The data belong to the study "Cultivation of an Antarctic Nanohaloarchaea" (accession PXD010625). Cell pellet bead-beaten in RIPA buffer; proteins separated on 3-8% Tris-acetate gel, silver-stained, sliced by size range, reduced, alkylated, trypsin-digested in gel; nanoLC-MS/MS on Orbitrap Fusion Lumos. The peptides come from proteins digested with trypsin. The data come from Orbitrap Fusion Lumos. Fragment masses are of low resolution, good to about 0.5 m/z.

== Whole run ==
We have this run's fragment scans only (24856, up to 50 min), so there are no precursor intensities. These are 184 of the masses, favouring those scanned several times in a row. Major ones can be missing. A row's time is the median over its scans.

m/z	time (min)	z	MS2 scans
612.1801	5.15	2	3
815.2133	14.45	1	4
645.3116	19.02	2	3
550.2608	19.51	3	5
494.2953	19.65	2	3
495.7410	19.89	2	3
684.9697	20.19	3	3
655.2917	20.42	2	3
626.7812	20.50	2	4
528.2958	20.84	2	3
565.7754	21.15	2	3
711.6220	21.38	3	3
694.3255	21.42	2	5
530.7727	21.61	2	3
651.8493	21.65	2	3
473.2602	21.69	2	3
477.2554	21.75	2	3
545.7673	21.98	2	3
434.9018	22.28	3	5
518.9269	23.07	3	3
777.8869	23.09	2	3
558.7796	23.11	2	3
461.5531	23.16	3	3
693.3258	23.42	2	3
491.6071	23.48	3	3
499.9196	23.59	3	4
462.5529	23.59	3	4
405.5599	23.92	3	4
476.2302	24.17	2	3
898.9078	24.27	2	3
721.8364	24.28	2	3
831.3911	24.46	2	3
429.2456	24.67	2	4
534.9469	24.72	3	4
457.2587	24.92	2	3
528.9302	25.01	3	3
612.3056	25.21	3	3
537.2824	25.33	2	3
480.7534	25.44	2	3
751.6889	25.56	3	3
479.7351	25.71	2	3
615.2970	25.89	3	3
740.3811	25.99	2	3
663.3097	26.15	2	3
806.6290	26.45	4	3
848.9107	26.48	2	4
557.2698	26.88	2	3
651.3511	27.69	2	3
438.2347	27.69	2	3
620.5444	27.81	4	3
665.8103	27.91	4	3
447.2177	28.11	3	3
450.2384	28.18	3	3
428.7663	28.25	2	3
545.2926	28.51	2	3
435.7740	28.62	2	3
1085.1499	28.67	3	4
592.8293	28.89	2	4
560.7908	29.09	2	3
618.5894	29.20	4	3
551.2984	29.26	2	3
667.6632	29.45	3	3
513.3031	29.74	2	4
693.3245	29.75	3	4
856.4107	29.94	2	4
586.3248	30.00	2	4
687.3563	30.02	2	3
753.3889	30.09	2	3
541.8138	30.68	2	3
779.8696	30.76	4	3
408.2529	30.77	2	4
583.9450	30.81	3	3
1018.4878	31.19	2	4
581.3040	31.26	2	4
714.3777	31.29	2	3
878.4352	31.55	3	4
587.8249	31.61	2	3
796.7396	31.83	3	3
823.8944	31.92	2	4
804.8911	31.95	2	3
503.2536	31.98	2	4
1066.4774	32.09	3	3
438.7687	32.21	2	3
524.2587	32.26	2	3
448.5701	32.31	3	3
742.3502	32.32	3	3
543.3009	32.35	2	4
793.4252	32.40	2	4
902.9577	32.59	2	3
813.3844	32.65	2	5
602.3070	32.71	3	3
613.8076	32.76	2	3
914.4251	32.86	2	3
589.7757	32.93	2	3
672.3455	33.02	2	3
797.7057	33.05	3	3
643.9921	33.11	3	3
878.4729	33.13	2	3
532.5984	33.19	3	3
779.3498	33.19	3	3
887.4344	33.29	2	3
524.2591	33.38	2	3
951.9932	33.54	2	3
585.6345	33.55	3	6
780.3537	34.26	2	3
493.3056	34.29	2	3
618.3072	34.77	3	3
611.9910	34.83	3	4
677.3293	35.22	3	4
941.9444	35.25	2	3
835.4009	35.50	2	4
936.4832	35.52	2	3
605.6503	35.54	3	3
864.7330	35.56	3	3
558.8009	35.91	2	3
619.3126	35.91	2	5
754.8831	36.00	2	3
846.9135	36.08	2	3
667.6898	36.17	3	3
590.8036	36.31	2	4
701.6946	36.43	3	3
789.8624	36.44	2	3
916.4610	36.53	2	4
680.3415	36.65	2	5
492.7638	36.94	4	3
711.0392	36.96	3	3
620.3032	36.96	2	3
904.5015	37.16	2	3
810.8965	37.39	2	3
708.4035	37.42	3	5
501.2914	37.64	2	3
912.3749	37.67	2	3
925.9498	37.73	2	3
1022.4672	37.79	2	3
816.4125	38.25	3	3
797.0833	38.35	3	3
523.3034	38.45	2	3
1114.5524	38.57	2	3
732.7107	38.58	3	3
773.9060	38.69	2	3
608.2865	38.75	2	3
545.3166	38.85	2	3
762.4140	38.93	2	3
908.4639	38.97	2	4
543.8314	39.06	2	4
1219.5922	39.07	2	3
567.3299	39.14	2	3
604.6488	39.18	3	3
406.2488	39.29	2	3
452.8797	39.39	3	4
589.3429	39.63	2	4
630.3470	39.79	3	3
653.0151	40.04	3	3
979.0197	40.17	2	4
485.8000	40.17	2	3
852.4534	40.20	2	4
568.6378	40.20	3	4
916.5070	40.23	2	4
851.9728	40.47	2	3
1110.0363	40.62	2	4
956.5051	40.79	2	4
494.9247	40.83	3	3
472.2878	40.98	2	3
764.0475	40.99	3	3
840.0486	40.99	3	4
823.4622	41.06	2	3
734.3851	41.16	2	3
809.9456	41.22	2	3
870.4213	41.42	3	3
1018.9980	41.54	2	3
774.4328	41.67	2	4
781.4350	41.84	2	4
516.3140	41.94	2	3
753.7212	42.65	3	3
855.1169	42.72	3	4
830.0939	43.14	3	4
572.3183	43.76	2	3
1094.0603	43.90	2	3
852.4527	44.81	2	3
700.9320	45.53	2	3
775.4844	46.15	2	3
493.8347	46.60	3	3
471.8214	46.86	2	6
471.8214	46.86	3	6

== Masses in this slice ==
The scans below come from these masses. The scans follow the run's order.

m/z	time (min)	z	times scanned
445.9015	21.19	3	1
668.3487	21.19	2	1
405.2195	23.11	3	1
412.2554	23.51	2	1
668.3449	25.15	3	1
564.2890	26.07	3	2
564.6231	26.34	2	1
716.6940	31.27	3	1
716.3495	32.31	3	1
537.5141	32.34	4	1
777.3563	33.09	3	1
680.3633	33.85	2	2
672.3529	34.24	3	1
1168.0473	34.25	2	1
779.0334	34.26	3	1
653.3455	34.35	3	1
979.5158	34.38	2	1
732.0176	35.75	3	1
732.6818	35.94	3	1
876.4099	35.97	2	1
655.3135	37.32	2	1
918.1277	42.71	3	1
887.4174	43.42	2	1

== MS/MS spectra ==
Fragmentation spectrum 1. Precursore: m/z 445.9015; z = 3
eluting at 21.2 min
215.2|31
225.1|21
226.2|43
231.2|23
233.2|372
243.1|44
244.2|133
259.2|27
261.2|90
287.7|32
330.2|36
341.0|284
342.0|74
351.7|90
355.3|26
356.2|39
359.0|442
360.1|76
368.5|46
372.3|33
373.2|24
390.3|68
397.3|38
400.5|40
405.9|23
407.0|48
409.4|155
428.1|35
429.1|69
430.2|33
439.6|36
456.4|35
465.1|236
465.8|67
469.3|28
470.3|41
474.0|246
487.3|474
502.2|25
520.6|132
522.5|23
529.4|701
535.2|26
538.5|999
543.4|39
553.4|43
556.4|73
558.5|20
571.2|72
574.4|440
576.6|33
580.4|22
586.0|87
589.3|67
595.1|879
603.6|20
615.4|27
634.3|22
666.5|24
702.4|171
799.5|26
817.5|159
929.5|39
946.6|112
Fragment annotation:
487.3  y4
574.4  y5
287.7  y5++
702.4  y6
351.7  y6++
817.5  y7
409.4  y7++
538.5  y9++
595.1  y10++
261.2  b2
634.3  b5
469.3  y4-H2O
470.3  y4-NH3
556.4  y5-H2O
529.4  y9-H2O++
586.0  y10-H2O++
233.2  a2
244.2  y4++ or b2-NH3
474.0  y8++ or b8++
946.6  y8 or b8
Best candidate: FLEEDKSPSRK
Probability correct: 99%
Competing matches: none

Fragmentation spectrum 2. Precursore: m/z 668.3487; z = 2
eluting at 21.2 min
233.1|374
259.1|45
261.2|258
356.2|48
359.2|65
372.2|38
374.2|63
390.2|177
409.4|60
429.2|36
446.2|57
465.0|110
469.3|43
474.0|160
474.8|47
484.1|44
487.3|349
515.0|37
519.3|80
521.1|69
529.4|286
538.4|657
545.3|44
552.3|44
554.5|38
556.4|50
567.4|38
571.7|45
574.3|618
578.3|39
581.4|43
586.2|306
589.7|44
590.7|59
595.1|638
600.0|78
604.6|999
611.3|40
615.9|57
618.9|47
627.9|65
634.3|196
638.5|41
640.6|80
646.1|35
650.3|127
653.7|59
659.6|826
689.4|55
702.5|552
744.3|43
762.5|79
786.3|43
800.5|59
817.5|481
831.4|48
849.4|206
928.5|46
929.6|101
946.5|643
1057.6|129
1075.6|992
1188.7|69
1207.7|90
Same neutral mass as scan 1, at another charge and at about the same time. Shared peaks include scan 1's b5, y4, y5, y6, y7, y7++, y9++ and y10++.
Fragment annotation:
487.3  y4
574.3  y5
702.5  y6
817.5  y7
409.4  y7++
946.5  y8
1075.6  y9
538.4  y9++
1188.7  y10
595.1  y10++
261.2  b2
519.3  b4
634.3  b5
762.5  b6
849.4  b7
469.3  y4-H2O
556.4  y5-H2O
800.5  y7-NH3
1057.6  y9-H2O
529.4  y9-H2O++
831.4  b7-H2O
233.1  a2
390.2  b3 or y3
465.0  y8-H2O++ or b8-H2O++
474.0  y8++ or b8++
929.6  y8-NH3 or b8-NH3
659.6  p-H2O++
Best candidate: FLEEDKSPSRK
Probability correct: 99%
Competing matches: none

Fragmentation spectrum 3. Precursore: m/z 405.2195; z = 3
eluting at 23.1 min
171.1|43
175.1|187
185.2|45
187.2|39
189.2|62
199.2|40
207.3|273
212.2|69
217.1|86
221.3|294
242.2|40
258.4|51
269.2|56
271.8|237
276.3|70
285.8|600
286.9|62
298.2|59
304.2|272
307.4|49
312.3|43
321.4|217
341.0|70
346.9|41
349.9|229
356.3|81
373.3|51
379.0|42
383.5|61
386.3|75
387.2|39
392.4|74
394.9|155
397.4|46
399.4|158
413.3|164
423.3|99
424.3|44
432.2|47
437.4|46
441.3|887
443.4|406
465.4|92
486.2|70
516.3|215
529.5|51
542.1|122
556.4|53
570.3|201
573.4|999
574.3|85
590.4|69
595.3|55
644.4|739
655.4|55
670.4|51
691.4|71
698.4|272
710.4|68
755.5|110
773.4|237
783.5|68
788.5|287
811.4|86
Fragment annotation:
175.1  y1
516.3  y4
573.4  y5
644.4  y6
773.4  y7
529.5  y9++
441.3  b3
221.3  b3++
570.3  b4
285.8  b4++
321.4  b5++
698.4  b6
349.9  b6++
811.4  b7
386.3  y3-NH3
556.4  y5-NH3
423.3  b3-H2O
276.3  a2
413.3  a3
304.2  y2 or b2
399.4  p-H2O+++
574.3  y5 isotope
Best candidate: RFHEAGLVER
Probability correct: 99%
Competing matches: none

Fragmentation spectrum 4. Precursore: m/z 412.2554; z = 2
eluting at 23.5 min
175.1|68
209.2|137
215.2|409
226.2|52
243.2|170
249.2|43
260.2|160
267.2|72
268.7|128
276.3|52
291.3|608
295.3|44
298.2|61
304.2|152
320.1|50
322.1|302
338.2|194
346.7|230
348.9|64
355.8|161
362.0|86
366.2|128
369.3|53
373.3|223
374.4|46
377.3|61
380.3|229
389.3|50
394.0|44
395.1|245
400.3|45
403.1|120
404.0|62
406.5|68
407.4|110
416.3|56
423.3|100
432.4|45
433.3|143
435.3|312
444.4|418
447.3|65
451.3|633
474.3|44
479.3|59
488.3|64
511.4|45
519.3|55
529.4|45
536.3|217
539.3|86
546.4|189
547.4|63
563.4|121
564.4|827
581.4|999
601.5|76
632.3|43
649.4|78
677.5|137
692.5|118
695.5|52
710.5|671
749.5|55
Fragment annotation:
260.2  y2
373.3  y3
444.4  y4
581.4  y5
291.3  y5++
710.5  y6
355.8  y6++
243.2  b2
380.3  b3
451.3  b4
564.4  b5
677.5  b6
692.5  y6-H2O
433.3  b4-H2O
546.4  b5-H2O
215.2  a2
423.3  a4
536.3  a5
374.4  y3 isotope
547.4  b5-H2O isotope
Best candidate: LEHALIK
Probability correct: 99%
Competing matches: none

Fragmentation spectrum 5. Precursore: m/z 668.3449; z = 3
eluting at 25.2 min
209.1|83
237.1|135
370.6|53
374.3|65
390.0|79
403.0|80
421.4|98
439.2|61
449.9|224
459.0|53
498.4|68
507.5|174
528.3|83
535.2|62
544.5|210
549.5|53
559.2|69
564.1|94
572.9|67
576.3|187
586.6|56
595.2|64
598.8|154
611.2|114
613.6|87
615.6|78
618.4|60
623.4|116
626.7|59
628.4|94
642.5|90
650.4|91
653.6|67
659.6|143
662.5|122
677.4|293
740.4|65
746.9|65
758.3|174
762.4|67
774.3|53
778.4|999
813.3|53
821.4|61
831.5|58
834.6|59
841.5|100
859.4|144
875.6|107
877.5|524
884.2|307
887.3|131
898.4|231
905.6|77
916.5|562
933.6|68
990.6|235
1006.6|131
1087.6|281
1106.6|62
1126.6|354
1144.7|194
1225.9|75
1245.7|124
Fragment annotation:
374.3  y3
576.3  y5
677.4  y6
778.4  y7
390.0  y7++
877.5  y8
990.6  y9
1087.6  y10
544.5  y10++
1144.7  y11
572.9  y11++
1245.7  y12
623.4  y12++
884.2  y17++
933.6  y18++
237.1  b2
528.3  b5
758.3  b7
859.4  b8
916.5  b9
507.5  b10++
1126.6  b11
613.6  b12++
740.4  b7-H2O
841.5  b8-H2O
898.4  b9-H2O
449.9  b9-H2O++
498.4  b10-H2O++
209.1  a2
831.5  a8
564.1  b11++ or y11-H2O++
662.5  p-H2O+++
Best candidate: HVYGATETGPLVTTSDAKR
Probability correct: 99%
Competing matches: none

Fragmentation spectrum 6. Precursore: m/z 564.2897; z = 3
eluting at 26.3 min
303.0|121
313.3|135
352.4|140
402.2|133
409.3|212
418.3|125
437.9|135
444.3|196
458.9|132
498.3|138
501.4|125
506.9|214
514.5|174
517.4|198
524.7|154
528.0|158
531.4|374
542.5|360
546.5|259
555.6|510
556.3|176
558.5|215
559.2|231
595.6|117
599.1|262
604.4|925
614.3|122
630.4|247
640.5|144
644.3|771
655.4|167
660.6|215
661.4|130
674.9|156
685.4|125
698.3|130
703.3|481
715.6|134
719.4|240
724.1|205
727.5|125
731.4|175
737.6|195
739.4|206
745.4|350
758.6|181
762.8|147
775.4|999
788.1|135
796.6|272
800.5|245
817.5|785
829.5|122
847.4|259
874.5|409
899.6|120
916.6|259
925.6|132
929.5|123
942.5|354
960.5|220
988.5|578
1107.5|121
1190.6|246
Fragment annotation:
418.3  y3
517.4  y4
604.4  y5
703.3  y6
352.4  y6++
817.5  y7
409.3  y7++
916.6  y8
458.9  y8++
739.4  y13++
644.3  b6
775.4  b7
874.5  b8
437.9  b8++
988.5  b9
800.5  y7-NH3
498.3  b5-NH3
558.5  p-H2O+++
Best candidate: RGDVSEMVNVSVKDR
Probability correct: 99%
Competing matches: none

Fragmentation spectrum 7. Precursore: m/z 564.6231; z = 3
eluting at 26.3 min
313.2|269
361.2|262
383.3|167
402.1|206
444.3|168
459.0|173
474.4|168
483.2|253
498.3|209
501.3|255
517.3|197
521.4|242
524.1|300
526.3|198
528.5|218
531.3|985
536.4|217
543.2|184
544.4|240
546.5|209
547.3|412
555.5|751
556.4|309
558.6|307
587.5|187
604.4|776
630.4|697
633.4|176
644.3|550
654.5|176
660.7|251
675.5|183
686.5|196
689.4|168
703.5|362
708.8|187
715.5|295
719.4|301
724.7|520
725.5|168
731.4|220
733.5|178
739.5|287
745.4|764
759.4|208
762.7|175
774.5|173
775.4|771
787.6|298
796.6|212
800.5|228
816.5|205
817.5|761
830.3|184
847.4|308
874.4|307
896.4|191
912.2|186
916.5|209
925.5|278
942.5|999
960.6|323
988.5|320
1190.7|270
Fragment annotation:
517.3  y4
604.4  y5
703.5  y6
817.5  y7
916.5  y8
459.0  y8++
524.1  y9++
739.5  y13++
644.3  b6
775.4  b7
874.4  b8
988.5  b9
544.4  b10++
800.5  y7-NH3
498.3  b5-NH3
558.6  p-H2O+++
Best candidate: RGDVSEMVNVSVKDR via the M+1 peak
Probability correct: 99%
Competing matches: none

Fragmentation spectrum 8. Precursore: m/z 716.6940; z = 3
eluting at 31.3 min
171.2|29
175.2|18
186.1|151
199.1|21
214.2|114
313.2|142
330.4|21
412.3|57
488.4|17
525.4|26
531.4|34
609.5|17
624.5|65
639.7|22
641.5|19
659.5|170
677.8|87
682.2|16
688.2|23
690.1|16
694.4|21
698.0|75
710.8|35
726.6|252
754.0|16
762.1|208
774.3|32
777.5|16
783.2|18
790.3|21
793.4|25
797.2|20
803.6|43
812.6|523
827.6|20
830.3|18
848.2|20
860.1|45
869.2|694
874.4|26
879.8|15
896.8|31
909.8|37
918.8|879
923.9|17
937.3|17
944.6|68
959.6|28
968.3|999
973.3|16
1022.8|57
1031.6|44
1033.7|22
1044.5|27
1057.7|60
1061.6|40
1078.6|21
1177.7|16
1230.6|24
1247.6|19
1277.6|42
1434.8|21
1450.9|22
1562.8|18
Fragment annotation:
175.2  y1
659.5  y6
330.4  y6++
1061.6  y10
1247.6  y12
624.5  y12++
698.0  y13++
726.6  y14++
762.1  y15++
812.6  y16++
869.2  y17++
918.8  y18++
968.3  y19++
214.2  b2
313.2  b3
412.3  b4
525.4  b5
1044.5  y10-NH3
1230.6  y12-NH3
1434.8  y14-NH3
803.6  y16-H2O++
860.1  y17-H2O++
186.1  a2
710.8  p-H2O+++
Best candidate: NVVVITAGFGETGEDGAARER
Probability correct: 99%
Competing matches: none

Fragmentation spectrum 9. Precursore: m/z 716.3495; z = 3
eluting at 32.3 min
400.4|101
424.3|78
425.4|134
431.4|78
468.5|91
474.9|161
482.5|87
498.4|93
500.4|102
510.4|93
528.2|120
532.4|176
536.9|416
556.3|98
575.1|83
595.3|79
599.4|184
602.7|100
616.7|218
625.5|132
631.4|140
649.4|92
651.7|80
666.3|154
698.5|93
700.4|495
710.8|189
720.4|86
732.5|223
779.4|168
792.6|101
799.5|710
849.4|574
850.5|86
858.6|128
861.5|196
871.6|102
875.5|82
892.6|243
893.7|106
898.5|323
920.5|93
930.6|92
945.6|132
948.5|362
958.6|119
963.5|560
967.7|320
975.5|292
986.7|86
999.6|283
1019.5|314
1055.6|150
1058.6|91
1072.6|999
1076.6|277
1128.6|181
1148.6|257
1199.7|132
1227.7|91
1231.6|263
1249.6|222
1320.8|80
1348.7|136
Fragment annotation:
498.4  y4
599.4  y5
700.4  y6
799.5  y7
400.4  y7++
898.5  y8
999.6  y9
1128.6  y10
1199.7  y11
649.4  b5
720.4  b6
849.4  b7
425.4  b7++
948.5  b8
474.9  b8++
1019.5  b9
510.4  b9++
1148.6  b10
575.1  b10++
1249.6  b11
625.5  b11++
1348.7  b12
631.4  b5-H2O
1231.6  b11-H2O
1320.8  a12
500.4  y9++ or y14+++
920.5  a8 or b17-H2O++
850.5  b7 isotope
Best candidate: TDREFAEVAETVVTTHADR
Probability correct: 99%
Competing matches: none

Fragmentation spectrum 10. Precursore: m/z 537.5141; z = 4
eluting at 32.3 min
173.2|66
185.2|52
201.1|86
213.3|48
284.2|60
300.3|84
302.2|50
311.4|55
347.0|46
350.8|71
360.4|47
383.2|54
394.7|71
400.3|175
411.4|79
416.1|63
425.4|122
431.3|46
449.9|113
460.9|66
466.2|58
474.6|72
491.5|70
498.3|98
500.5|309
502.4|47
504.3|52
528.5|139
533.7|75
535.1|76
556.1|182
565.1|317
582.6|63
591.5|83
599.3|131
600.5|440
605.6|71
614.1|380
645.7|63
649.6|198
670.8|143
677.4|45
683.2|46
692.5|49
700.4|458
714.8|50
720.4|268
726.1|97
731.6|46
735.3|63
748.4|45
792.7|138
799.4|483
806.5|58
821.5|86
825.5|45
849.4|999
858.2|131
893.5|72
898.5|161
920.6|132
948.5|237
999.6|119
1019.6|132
Same neutral mass as scan 9, in a different charge state and at about the same time. Recurring here: scan 9's b9, y4, y5, y6, y7, y7++, y8 and y9.
Fragment annotation:
498.3  y4
599.3  y5
300.3  y5++
700.4  y6
350.8  y6++
799.4  y7
400.3  y7++
898.5  y8
449.9  y8++
999.6  y9
500.5  y9++
565.1  y10++
600.5  y11++
502.4  b4
720.4  b6
849.4  b7
425.4  b7++
948.5  b8
1019.6  b9
825.5  b15++
556.1  y10-H2O++
591.5  y11-H2O++
821.5  a7
920.6  b17-H2O++ or a8
Best candidate: TDREFAEVAETVVTTHADR
Probability correct: 99%
Competing matches: none

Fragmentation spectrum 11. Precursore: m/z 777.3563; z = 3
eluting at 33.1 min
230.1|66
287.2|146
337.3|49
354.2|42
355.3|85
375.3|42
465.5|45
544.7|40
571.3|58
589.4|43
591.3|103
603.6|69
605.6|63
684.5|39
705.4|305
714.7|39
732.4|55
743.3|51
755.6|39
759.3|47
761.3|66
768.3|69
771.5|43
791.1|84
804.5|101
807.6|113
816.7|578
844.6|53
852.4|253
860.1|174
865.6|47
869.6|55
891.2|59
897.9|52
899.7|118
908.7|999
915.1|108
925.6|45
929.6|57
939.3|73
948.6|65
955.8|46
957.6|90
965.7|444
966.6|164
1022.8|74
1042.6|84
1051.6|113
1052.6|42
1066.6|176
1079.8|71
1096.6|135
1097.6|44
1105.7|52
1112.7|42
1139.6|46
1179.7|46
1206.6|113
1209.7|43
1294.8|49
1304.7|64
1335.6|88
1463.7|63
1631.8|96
Fragment annotation:
1105.7  y9
1206.6  y10
1335.6  y11
1463.7  y12
732.4  y12++
1631.8  y14
816.7  y14++
860.1  y15++
908.7  y16++
965.7  y17++
1022.8  y18++
230.1  b2
287.2  b3
743.3  b14++
807.6  y14-H2O++
899.7  y16-H2O++
771.5  p-H2O+++
Best candidate: DNGIDPSPAQETMERLENEGK
Probability correct: 99%
Competing matches: none

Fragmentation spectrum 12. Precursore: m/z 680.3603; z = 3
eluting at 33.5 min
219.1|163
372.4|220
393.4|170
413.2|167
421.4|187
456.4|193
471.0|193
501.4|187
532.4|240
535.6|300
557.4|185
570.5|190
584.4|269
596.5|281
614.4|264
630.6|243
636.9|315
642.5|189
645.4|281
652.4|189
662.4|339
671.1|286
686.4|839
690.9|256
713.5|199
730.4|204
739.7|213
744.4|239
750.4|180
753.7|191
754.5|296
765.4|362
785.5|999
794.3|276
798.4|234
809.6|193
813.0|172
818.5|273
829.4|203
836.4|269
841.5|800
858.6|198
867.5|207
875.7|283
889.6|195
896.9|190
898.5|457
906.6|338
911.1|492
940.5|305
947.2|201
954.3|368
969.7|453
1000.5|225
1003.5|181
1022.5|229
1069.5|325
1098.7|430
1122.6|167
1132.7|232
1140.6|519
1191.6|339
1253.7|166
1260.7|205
Fragment annotation:
372.4  y3
501.4  y4
686.4  y6
785.5  y7
393.4  y7++
898.5  y8
969.7  y9
1098.7  y10
954.3  y17++
456.4  b4
584.4  b5
713.5  b6
940.5  b8
1069.5  b9
535.6  b9++
1140.6  b10
1253.7  b11
841.5  y15++ or b7
Best candidate: MPQVQEQVEALVGQEPKK via the M+1 peak
Probability correct: 99%
Competing matches: none

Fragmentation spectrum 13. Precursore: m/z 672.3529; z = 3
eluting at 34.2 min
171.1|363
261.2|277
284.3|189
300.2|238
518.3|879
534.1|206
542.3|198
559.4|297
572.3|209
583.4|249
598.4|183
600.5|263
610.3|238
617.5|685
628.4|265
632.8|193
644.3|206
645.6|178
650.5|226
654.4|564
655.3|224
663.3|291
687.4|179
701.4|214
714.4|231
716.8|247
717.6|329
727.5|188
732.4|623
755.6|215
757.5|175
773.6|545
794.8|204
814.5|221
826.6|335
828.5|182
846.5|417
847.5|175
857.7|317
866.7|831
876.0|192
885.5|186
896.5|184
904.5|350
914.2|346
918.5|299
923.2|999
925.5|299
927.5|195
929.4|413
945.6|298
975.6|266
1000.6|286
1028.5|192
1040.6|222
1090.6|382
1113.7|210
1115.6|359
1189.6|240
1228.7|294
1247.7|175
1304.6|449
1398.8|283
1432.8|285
Fragment annotation:
261.2  y3
518.3  y6
617.5  y7
732.4  y8
904.5  y9
975.6  y10
1090.6  y11
1189.6  y12
1304.6  y13
1432.8  y14
716.8  y14++
773.6  y15++
866.7  y16++
923.2  y17++
171.1  b2
284.3  b3
583.4  b5
826.6  b7
925.5  b8
1040.6  b9
1398.8  b12
828.5  b15++
714.4  y8-H2O
914.2  y17-H2O++
Best candidate: AVLWLKDVDAD[Carbamidomethyl]DVGTVGGK
Probability correct: 60%
Competing matches: AVLWLKDVD[Carbamidomethyl]ADDVGTVGGK 10%

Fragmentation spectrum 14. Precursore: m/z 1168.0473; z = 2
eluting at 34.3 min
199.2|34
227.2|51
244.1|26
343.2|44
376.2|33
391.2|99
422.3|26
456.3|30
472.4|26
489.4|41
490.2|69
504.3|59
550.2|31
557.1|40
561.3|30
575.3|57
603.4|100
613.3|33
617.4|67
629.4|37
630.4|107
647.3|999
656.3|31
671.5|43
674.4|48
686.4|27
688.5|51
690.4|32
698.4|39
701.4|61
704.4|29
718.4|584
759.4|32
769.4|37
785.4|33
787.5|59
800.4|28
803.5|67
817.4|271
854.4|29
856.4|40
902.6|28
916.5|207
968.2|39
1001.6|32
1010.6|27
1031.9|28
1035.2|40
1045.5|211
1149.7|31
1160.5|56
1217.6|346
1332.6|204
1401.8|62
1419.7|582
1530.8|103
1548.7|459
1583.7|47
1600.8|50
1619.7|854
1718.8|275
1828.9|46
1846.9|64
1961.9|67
Fragment annotation:
422.3  y3
550.2  y5
647.3  y6
718.4  y7
817.4  y8
1045.5  y10
1160.5  y11
1217.6  y12
1332.6  y13
1419.7  y14
1548.7  y15
1619.7  y16
1718.8  y17
1846.9  y18
1961.9  y19
227.2  b2
489.4  b4
617.4  b5
787.5  b7
629.4  y6-H2O
630.4  y6-NH3
800.4  y8-NH3
1530.8  y15-H2O
1828.9  y18-H2O
698.4  b6-H2O
769.4  b7-H2O
1600.8  b15-NH3
199.2  a2
688.5  a6
759.4  a7
916.5  y9 or b8
Best candidate: ILFDQVAESDGDEVVAPGASC[Carbamidomethyl]R
Probability correct: 99%
Competing matches: none

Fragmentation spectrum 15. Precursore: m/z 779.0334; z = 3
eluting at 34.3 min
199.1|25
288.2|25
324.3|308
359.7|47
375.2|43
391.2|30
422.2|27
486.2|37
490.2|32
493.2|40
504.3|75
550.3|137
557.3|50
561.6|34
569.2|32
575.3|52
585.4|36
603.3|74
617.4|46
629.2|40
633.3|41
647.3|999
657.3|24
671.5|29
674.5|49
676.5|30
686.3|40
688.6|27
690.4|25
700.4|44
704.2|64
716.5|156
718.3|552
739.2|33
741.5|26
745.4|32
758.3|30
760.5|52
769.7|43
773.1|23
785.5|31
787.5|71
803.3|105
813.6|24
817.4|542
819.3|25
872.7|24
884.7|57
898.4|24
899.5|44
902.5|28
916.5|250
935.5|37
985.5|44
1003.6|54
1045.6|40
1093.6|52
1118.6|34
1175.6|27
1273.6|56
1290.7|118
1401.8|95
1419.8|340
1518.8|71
Same neutral mass as scan 14, in a different charge state and at about the same time. Recurring here: that scan's b5, b7, y3, y5, y6, y7, y8 and y10.
Fragment annotation:
422.2  y3
493.2  y4
550.3  y5
647.3  y6
324.3  y6++
718.3  y7
359.7  y7++
817.4  y8
1045.6  y10
617.4  b5
716.5  b6
787.5  b7
1003.6  b9
1118.6  b10
1175.6  b11
1290.7  b12
1518.8  b14
700.4  y7-H2O
985.5  b9-H2O
199.1  a2
916.5  y9 or b8
1401.8  b13-H2O or y14-H2O
1419.8  y14 or b13
Best candidate: ILFDQVAESDGDEVVAPGASC[Carbamidomethyl]R
Probability correct: 99%
Competing matches: none

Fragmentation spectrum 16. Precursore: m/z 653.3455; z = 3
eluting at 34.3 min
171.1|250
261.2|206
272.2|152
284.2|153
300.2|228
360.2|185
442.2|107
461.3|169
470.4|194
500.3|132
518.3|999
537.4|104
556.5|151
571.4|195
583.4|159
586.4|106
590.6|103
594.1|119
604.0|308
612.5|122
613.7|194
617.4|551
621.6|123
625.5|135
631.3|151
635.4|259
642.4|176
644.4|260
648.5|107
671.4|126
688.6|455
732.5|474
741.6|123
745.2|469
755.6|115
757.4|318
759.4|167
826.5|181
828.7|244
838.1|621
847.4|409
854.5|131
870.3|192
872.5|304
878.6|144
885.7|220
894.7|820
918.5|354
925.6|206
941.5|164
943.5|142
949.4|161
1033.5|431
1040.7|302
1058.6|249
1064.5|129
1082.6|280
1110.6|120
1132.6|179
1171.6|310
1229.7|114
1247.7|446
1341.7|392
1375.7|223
Fragment annotation:
261.2  y3
360.2  y4
461.3  y5
518.3  y6
617.4  y7
732.5  y8
847.4  y9
918.5  y10
1033.5  y11
1132.6  y12
1247.7  y13
1375.7  y14
688.6  y14++
745.2  y15++
838.1  y16++
894.7  y17++
171.1  b2
284.2  b3
470.4  b4
583.4  b5
826.5  b7
925.6  b8
1040.7  b9
556.5  b10++
613.7  b11++
1341.7  b12
671.4  b12++
500.3  y6-H2O
Best candidate: AVLWLKDVDADDVGTVGGK
Probability correct: 99%
Competing matches: none

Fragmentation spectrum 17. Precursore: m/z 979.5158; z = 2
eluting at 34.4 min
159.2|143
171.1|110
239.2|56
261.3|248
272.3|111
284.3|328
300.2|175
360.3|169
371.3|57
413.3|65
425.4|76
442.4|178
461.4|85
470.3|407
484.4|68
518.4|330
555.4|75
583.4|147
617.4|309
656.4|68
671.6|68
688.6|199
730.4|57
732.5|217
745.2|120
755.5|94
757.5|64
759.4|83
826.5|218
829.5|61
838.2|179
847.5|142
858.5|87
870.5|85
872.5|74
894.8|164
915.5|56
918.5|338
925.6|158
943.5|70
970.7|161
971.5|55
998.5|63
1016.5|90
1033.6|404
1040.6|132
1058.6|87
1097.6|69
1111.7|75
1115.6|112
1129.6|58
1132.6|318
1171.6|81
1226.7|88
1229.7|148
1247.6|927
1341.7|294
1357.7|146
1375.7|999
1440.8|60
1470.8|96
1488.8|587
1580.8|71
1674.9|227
Same neutral mass as scan 16, at another charge and at about the same time. The peaks in common include scan 16's y11, y12, y13, y14, y14++, y15++, y16++ and y17++.
Fragment annotation:
261.3  y3
360.3  y4
461.4  y5
518.4  y6
617.4  y7
732.5  y8
847.5  y9
918.5  y10
1033.6  y11
1132.6  y12
1247.6  y13
1375.7  y14
688.6  y14++
1488.8  y15
745.2  y15++
1674.9  y16
838.2  y16++
894.8  y17++
171.1  b2
284.3  b3
470.3  b4
583.4  b5
826.5  b7
925.6  b8
1040.6  b9
1111.7  b10
1226.7  b11
1341.7  b12
671.6  b12++
1440.8  b13
829.5  y9-H2O
1016.5  y11-NH3
1115.6  y12-NH3
1229.7  y13-H2O
1357.7  y14-H2O
1470.8  y15-H2O
1580.8  b15-H2O
442.4  a4
555.4  a5
970.7  p-H2O++
159.2  imm W
Best candidate: AVLWLKDVDADDVGTVGGK
Probability correct: 99%
Competing matches: none

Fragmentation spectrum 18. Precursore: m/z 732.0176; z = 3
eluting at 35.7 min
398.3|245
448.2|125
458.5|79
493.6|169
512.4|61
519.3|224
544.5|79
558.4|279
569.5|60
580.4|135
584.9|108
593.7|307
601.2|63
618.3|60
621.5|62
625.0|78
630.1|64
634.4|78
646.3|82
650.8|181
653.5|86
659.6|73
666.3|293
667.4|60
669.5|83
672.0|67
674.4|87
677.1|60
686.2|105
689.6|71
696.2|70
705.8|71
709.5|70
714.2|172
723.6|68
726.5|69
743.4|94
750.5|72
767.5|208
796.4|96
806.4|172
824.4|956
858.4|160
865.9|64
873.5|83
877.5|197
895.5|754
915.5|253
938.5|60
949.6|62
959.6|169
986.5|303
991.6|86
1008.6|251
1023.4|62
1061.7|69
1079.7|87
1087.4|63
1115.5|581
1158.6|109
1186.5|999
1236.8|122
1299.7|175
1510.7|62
Fragment annotation:
448.2  y3
519.3  y4
666.3  y5
767.5  y6
824.4  y7
895.5  y8
1008.6  y9
1079.7  y10
726.5  y14++
580.4  b4
743.4  b5
858.4  b6
915.5  b7
986.5  b8
493.6  b8++
1115.5  b9
558.4  b9++
1186.5  b10
593.7  b10++
1299.7  b11
650.8  b11++
686.2  b12++
806.4  y7-H2O
877.5  y8-H2O
991.6  y9-NH3
584.9  b10-H2O++
1510.7  b14-H2O
667.4  y5 isotope
Best candidate: RYPYYDGAEALAGTFAIC[Carbamidomethyl]R
Probability correct: 99%
Competing matches: none

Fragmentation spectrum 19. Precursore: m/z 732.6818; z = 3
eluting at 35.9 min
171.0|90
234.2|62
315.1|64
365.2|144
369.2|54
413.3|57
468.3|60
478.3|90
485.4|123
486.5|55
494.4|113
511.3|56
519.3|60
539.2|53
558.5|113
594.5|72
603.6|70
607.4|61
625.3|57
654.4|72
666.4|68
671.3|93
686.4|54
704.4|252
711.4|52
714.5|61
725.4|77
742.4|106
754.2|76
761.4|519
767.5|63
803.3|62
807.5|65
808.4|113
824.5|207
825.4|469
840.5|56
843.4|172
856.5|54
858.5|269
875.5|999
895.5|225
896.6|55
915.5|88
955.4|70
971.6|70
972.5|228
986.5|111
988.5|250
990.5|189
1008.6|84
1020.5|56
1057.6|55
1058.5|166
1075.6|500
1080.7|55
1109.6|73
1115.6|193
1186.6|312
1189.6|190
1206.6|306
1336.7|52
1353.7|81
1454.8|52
Fragment annotation:
519.3  y4
666.4  y5
767.5  y6
824.5  y7
895.5  y8
1008.6  y9
1336.7  y13
858.5  b6
915.5  b7
986.5  b8
1115.6  b9
558.5  b9++
1186.6  b10
714.5  b13++
807.5  y7-NH3
725.4  b5-H2O
840.5  b6-H2O
896.6  y8 isotope
Best candidate: RYPYYDGAEALAGTFAIC[Carbamidomethyl]R via the M+2 peak
Probability correct: 90%
Competing matches: none

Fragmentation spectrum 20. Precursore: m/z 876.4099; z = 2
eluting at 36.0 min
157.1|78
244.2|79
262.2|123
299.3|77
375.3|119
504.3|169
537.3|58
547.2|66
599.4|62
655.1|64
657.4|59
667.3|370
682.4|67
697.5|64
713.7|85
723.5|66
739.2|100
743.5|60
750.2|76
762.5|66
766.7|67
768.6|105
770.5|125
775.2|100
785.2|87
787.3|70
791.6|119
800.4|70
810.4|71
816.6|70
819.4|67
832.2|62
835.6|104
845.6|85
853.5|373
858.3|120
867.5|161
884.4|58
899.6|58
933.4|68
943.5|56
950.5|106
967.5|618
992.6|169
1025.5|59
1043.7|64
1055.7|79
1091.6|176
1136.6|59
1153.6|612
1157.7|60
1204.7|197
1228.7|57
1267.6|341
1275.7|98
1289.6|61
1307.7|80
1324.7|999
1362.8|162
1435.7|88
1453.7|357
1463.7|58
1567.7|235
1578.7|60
Fragment annotation:
262.2  y2
375.3  y3
504.3  y4
667.3  y5
853.5  y6
967.5  y7
1153.6  y8
1267.6  y9
1324.7  y10
1453.7  y11
1567.7  y12
299.3  b3
599.4  b6
899.6  b8
244.2  y2-H2O
950.5  y7-NH3
1136.6  y8-NH3
1307.7  y10-NH3
1435.7  y11-H2O
867.5  p-H2O++
Best candidate: ALNEGNWNWYEISR
Probability correct: 99%
Competing matches: none

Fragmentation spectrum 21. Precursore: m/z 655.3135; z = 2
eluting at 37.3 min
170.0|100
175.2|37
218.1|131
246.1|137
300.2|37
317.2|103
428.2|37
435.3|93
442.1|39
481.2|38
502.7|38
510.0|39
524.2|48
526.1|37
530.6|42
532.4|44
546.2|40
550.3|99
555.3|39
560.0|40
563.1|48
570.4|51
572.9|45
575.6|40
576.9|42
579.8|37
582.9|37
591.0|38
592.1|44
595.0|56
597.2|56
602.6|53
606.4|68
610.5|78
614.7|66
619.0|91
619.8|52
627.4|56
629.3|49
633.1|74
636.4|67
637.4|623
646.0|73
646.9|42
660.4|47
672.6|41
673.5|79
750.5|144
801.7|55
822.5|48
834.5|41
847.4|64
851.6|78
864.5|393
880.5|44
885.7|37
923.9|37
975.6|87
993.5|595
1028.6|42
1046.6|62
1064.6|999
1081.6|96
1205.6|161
Fragment annotation: no ion series assigned
Best candidate: no reliable match

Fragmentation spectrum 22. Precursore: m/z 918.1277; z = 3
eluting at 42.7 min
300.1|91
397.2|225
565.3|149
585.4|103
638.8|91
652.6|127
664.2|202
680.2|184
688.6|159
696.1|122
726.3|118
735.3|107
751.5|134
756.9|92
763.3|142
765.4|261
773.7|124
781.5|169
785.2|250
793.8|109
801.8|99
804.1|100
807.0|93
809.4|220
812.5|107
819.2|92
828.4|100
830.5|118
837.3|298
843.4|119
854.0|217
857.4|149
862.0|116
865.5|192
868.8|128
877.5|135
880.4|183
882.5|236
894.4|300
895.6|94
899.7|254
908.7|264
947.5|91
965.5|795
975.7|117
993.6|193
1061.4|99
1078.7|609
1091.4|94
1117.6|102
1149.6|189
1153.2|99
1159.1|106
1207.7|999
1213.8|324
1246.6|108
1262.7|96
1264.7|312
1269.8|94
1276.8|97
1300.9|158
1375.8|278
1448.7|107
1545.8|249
Fragment annotation:
565.3  y5
664.2  y6
765.4  y7
894.4  y8
1149.6  y11
1264.7  y12
1448.7  y14
1545.8  y15
773.7  y15++
1269.8  y24++
1207.7  b11
1375.8  b13
688.6  b13++
300.1  a3
947.5  b9-H2O or y9-H2O
965.5  y9 or b9
1078.7  y10 or b10
895.6  y8 isotope
Best candidate: VDLAPHGFQLEPALDALAETVSDDTK
Probability correct: 99%
Competing matches: none

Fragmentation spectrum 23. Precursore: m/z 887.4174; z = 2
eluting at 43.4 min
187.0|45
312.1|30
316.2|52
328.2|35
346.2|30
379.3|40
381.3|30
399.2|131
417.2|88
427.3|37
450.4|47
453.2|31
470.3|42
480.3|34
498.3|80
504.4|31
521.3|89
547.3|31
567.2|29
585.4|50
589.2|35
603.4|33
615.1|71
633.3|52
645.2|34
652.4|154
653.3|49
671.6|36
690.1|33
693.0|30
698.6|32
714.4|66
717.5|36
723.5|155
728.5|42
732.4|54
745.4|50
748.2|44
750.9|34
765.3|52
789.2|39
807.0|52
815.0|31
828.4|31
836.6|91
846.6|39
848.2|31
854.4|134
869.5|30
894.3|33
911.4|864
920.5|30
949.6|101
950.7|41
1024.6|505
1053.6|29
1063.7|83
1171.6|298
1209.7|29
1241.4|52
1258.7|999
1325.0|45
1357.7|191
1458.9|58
Fragment annotation:
379.3  y3
450.4  y4
521.3  y5
652.4  y6
723.5  y7
854.4  y8
911.4  y9
1024.6  y10
1171.6  y11
1258.7  y12
1357.7  y13
1458.9  y14
187.0  b2
316.2  b3
417.2  b4
603.4  b6
920.5  b9
399.2  b4-H2O
498.3  b5-H2O
585.4  b6-H2O
732.4  b7-H2O
653.3  y6 isotope
Best candidate: ADETVSFIGMAMAAGFR
Probability correct: 99%
Competing matches: none

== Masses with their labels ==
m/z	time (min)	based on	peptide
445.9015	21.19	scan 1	FLEEDKSPSRK
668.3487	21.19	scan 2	FLEEDKSPSRK
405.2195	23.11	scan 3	RFHEAGLVER
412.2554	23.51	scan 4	LEHALIK
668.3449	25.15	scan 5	HVYGATETGPLVTTSDAKR
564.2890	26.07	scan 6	RGDVSEMVNVSVKDR
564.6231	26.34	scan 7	RGDVSEMVNVSVKDR via the M+1 peak
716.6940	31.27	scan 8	NVVVITAGFGETGEDGAARER
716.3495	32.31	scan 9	TDREFAEVAETVVTTHADR
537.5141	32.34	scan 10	TDREFAEVAETVVTTHADR
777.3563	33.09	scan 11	DNGIDPSPAQETMERLENEGK
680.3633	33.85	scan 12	MPQVQEQVEALVGQEPKK via the M+1 peak
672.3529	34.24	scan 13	AVLWLKDVDAD[Carbamidomethyl]DVGTVGGK (uncertain)
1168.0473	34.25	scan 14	ILFDQVAESDGDEVVAPGASC[Carbamidomethyl]R
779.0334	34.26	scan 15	ILFDQVAESDGDEVVAPGASC[Carbamidomethyl]R
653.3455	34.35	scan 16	AVLWLKDVDADDVGTVGGK
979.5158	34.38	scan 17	AVLWLKDVDADDVGTVGGK
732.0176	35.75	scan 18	RYPYYDGAEALAGTFAIC[Carbamidomethyl]R
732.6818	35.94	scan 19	RYPYYDGAEALAGTFAIC[Carbamidomethyl]R via the M+2 peak
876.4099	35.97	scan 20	ALNEGNWNWYEISR
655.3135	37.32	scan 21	no label
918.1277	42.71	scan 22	VDLAPHGFQLEPALDALAETVSDDTK
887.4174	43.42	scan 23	ADETVSFIGMAMAAGFR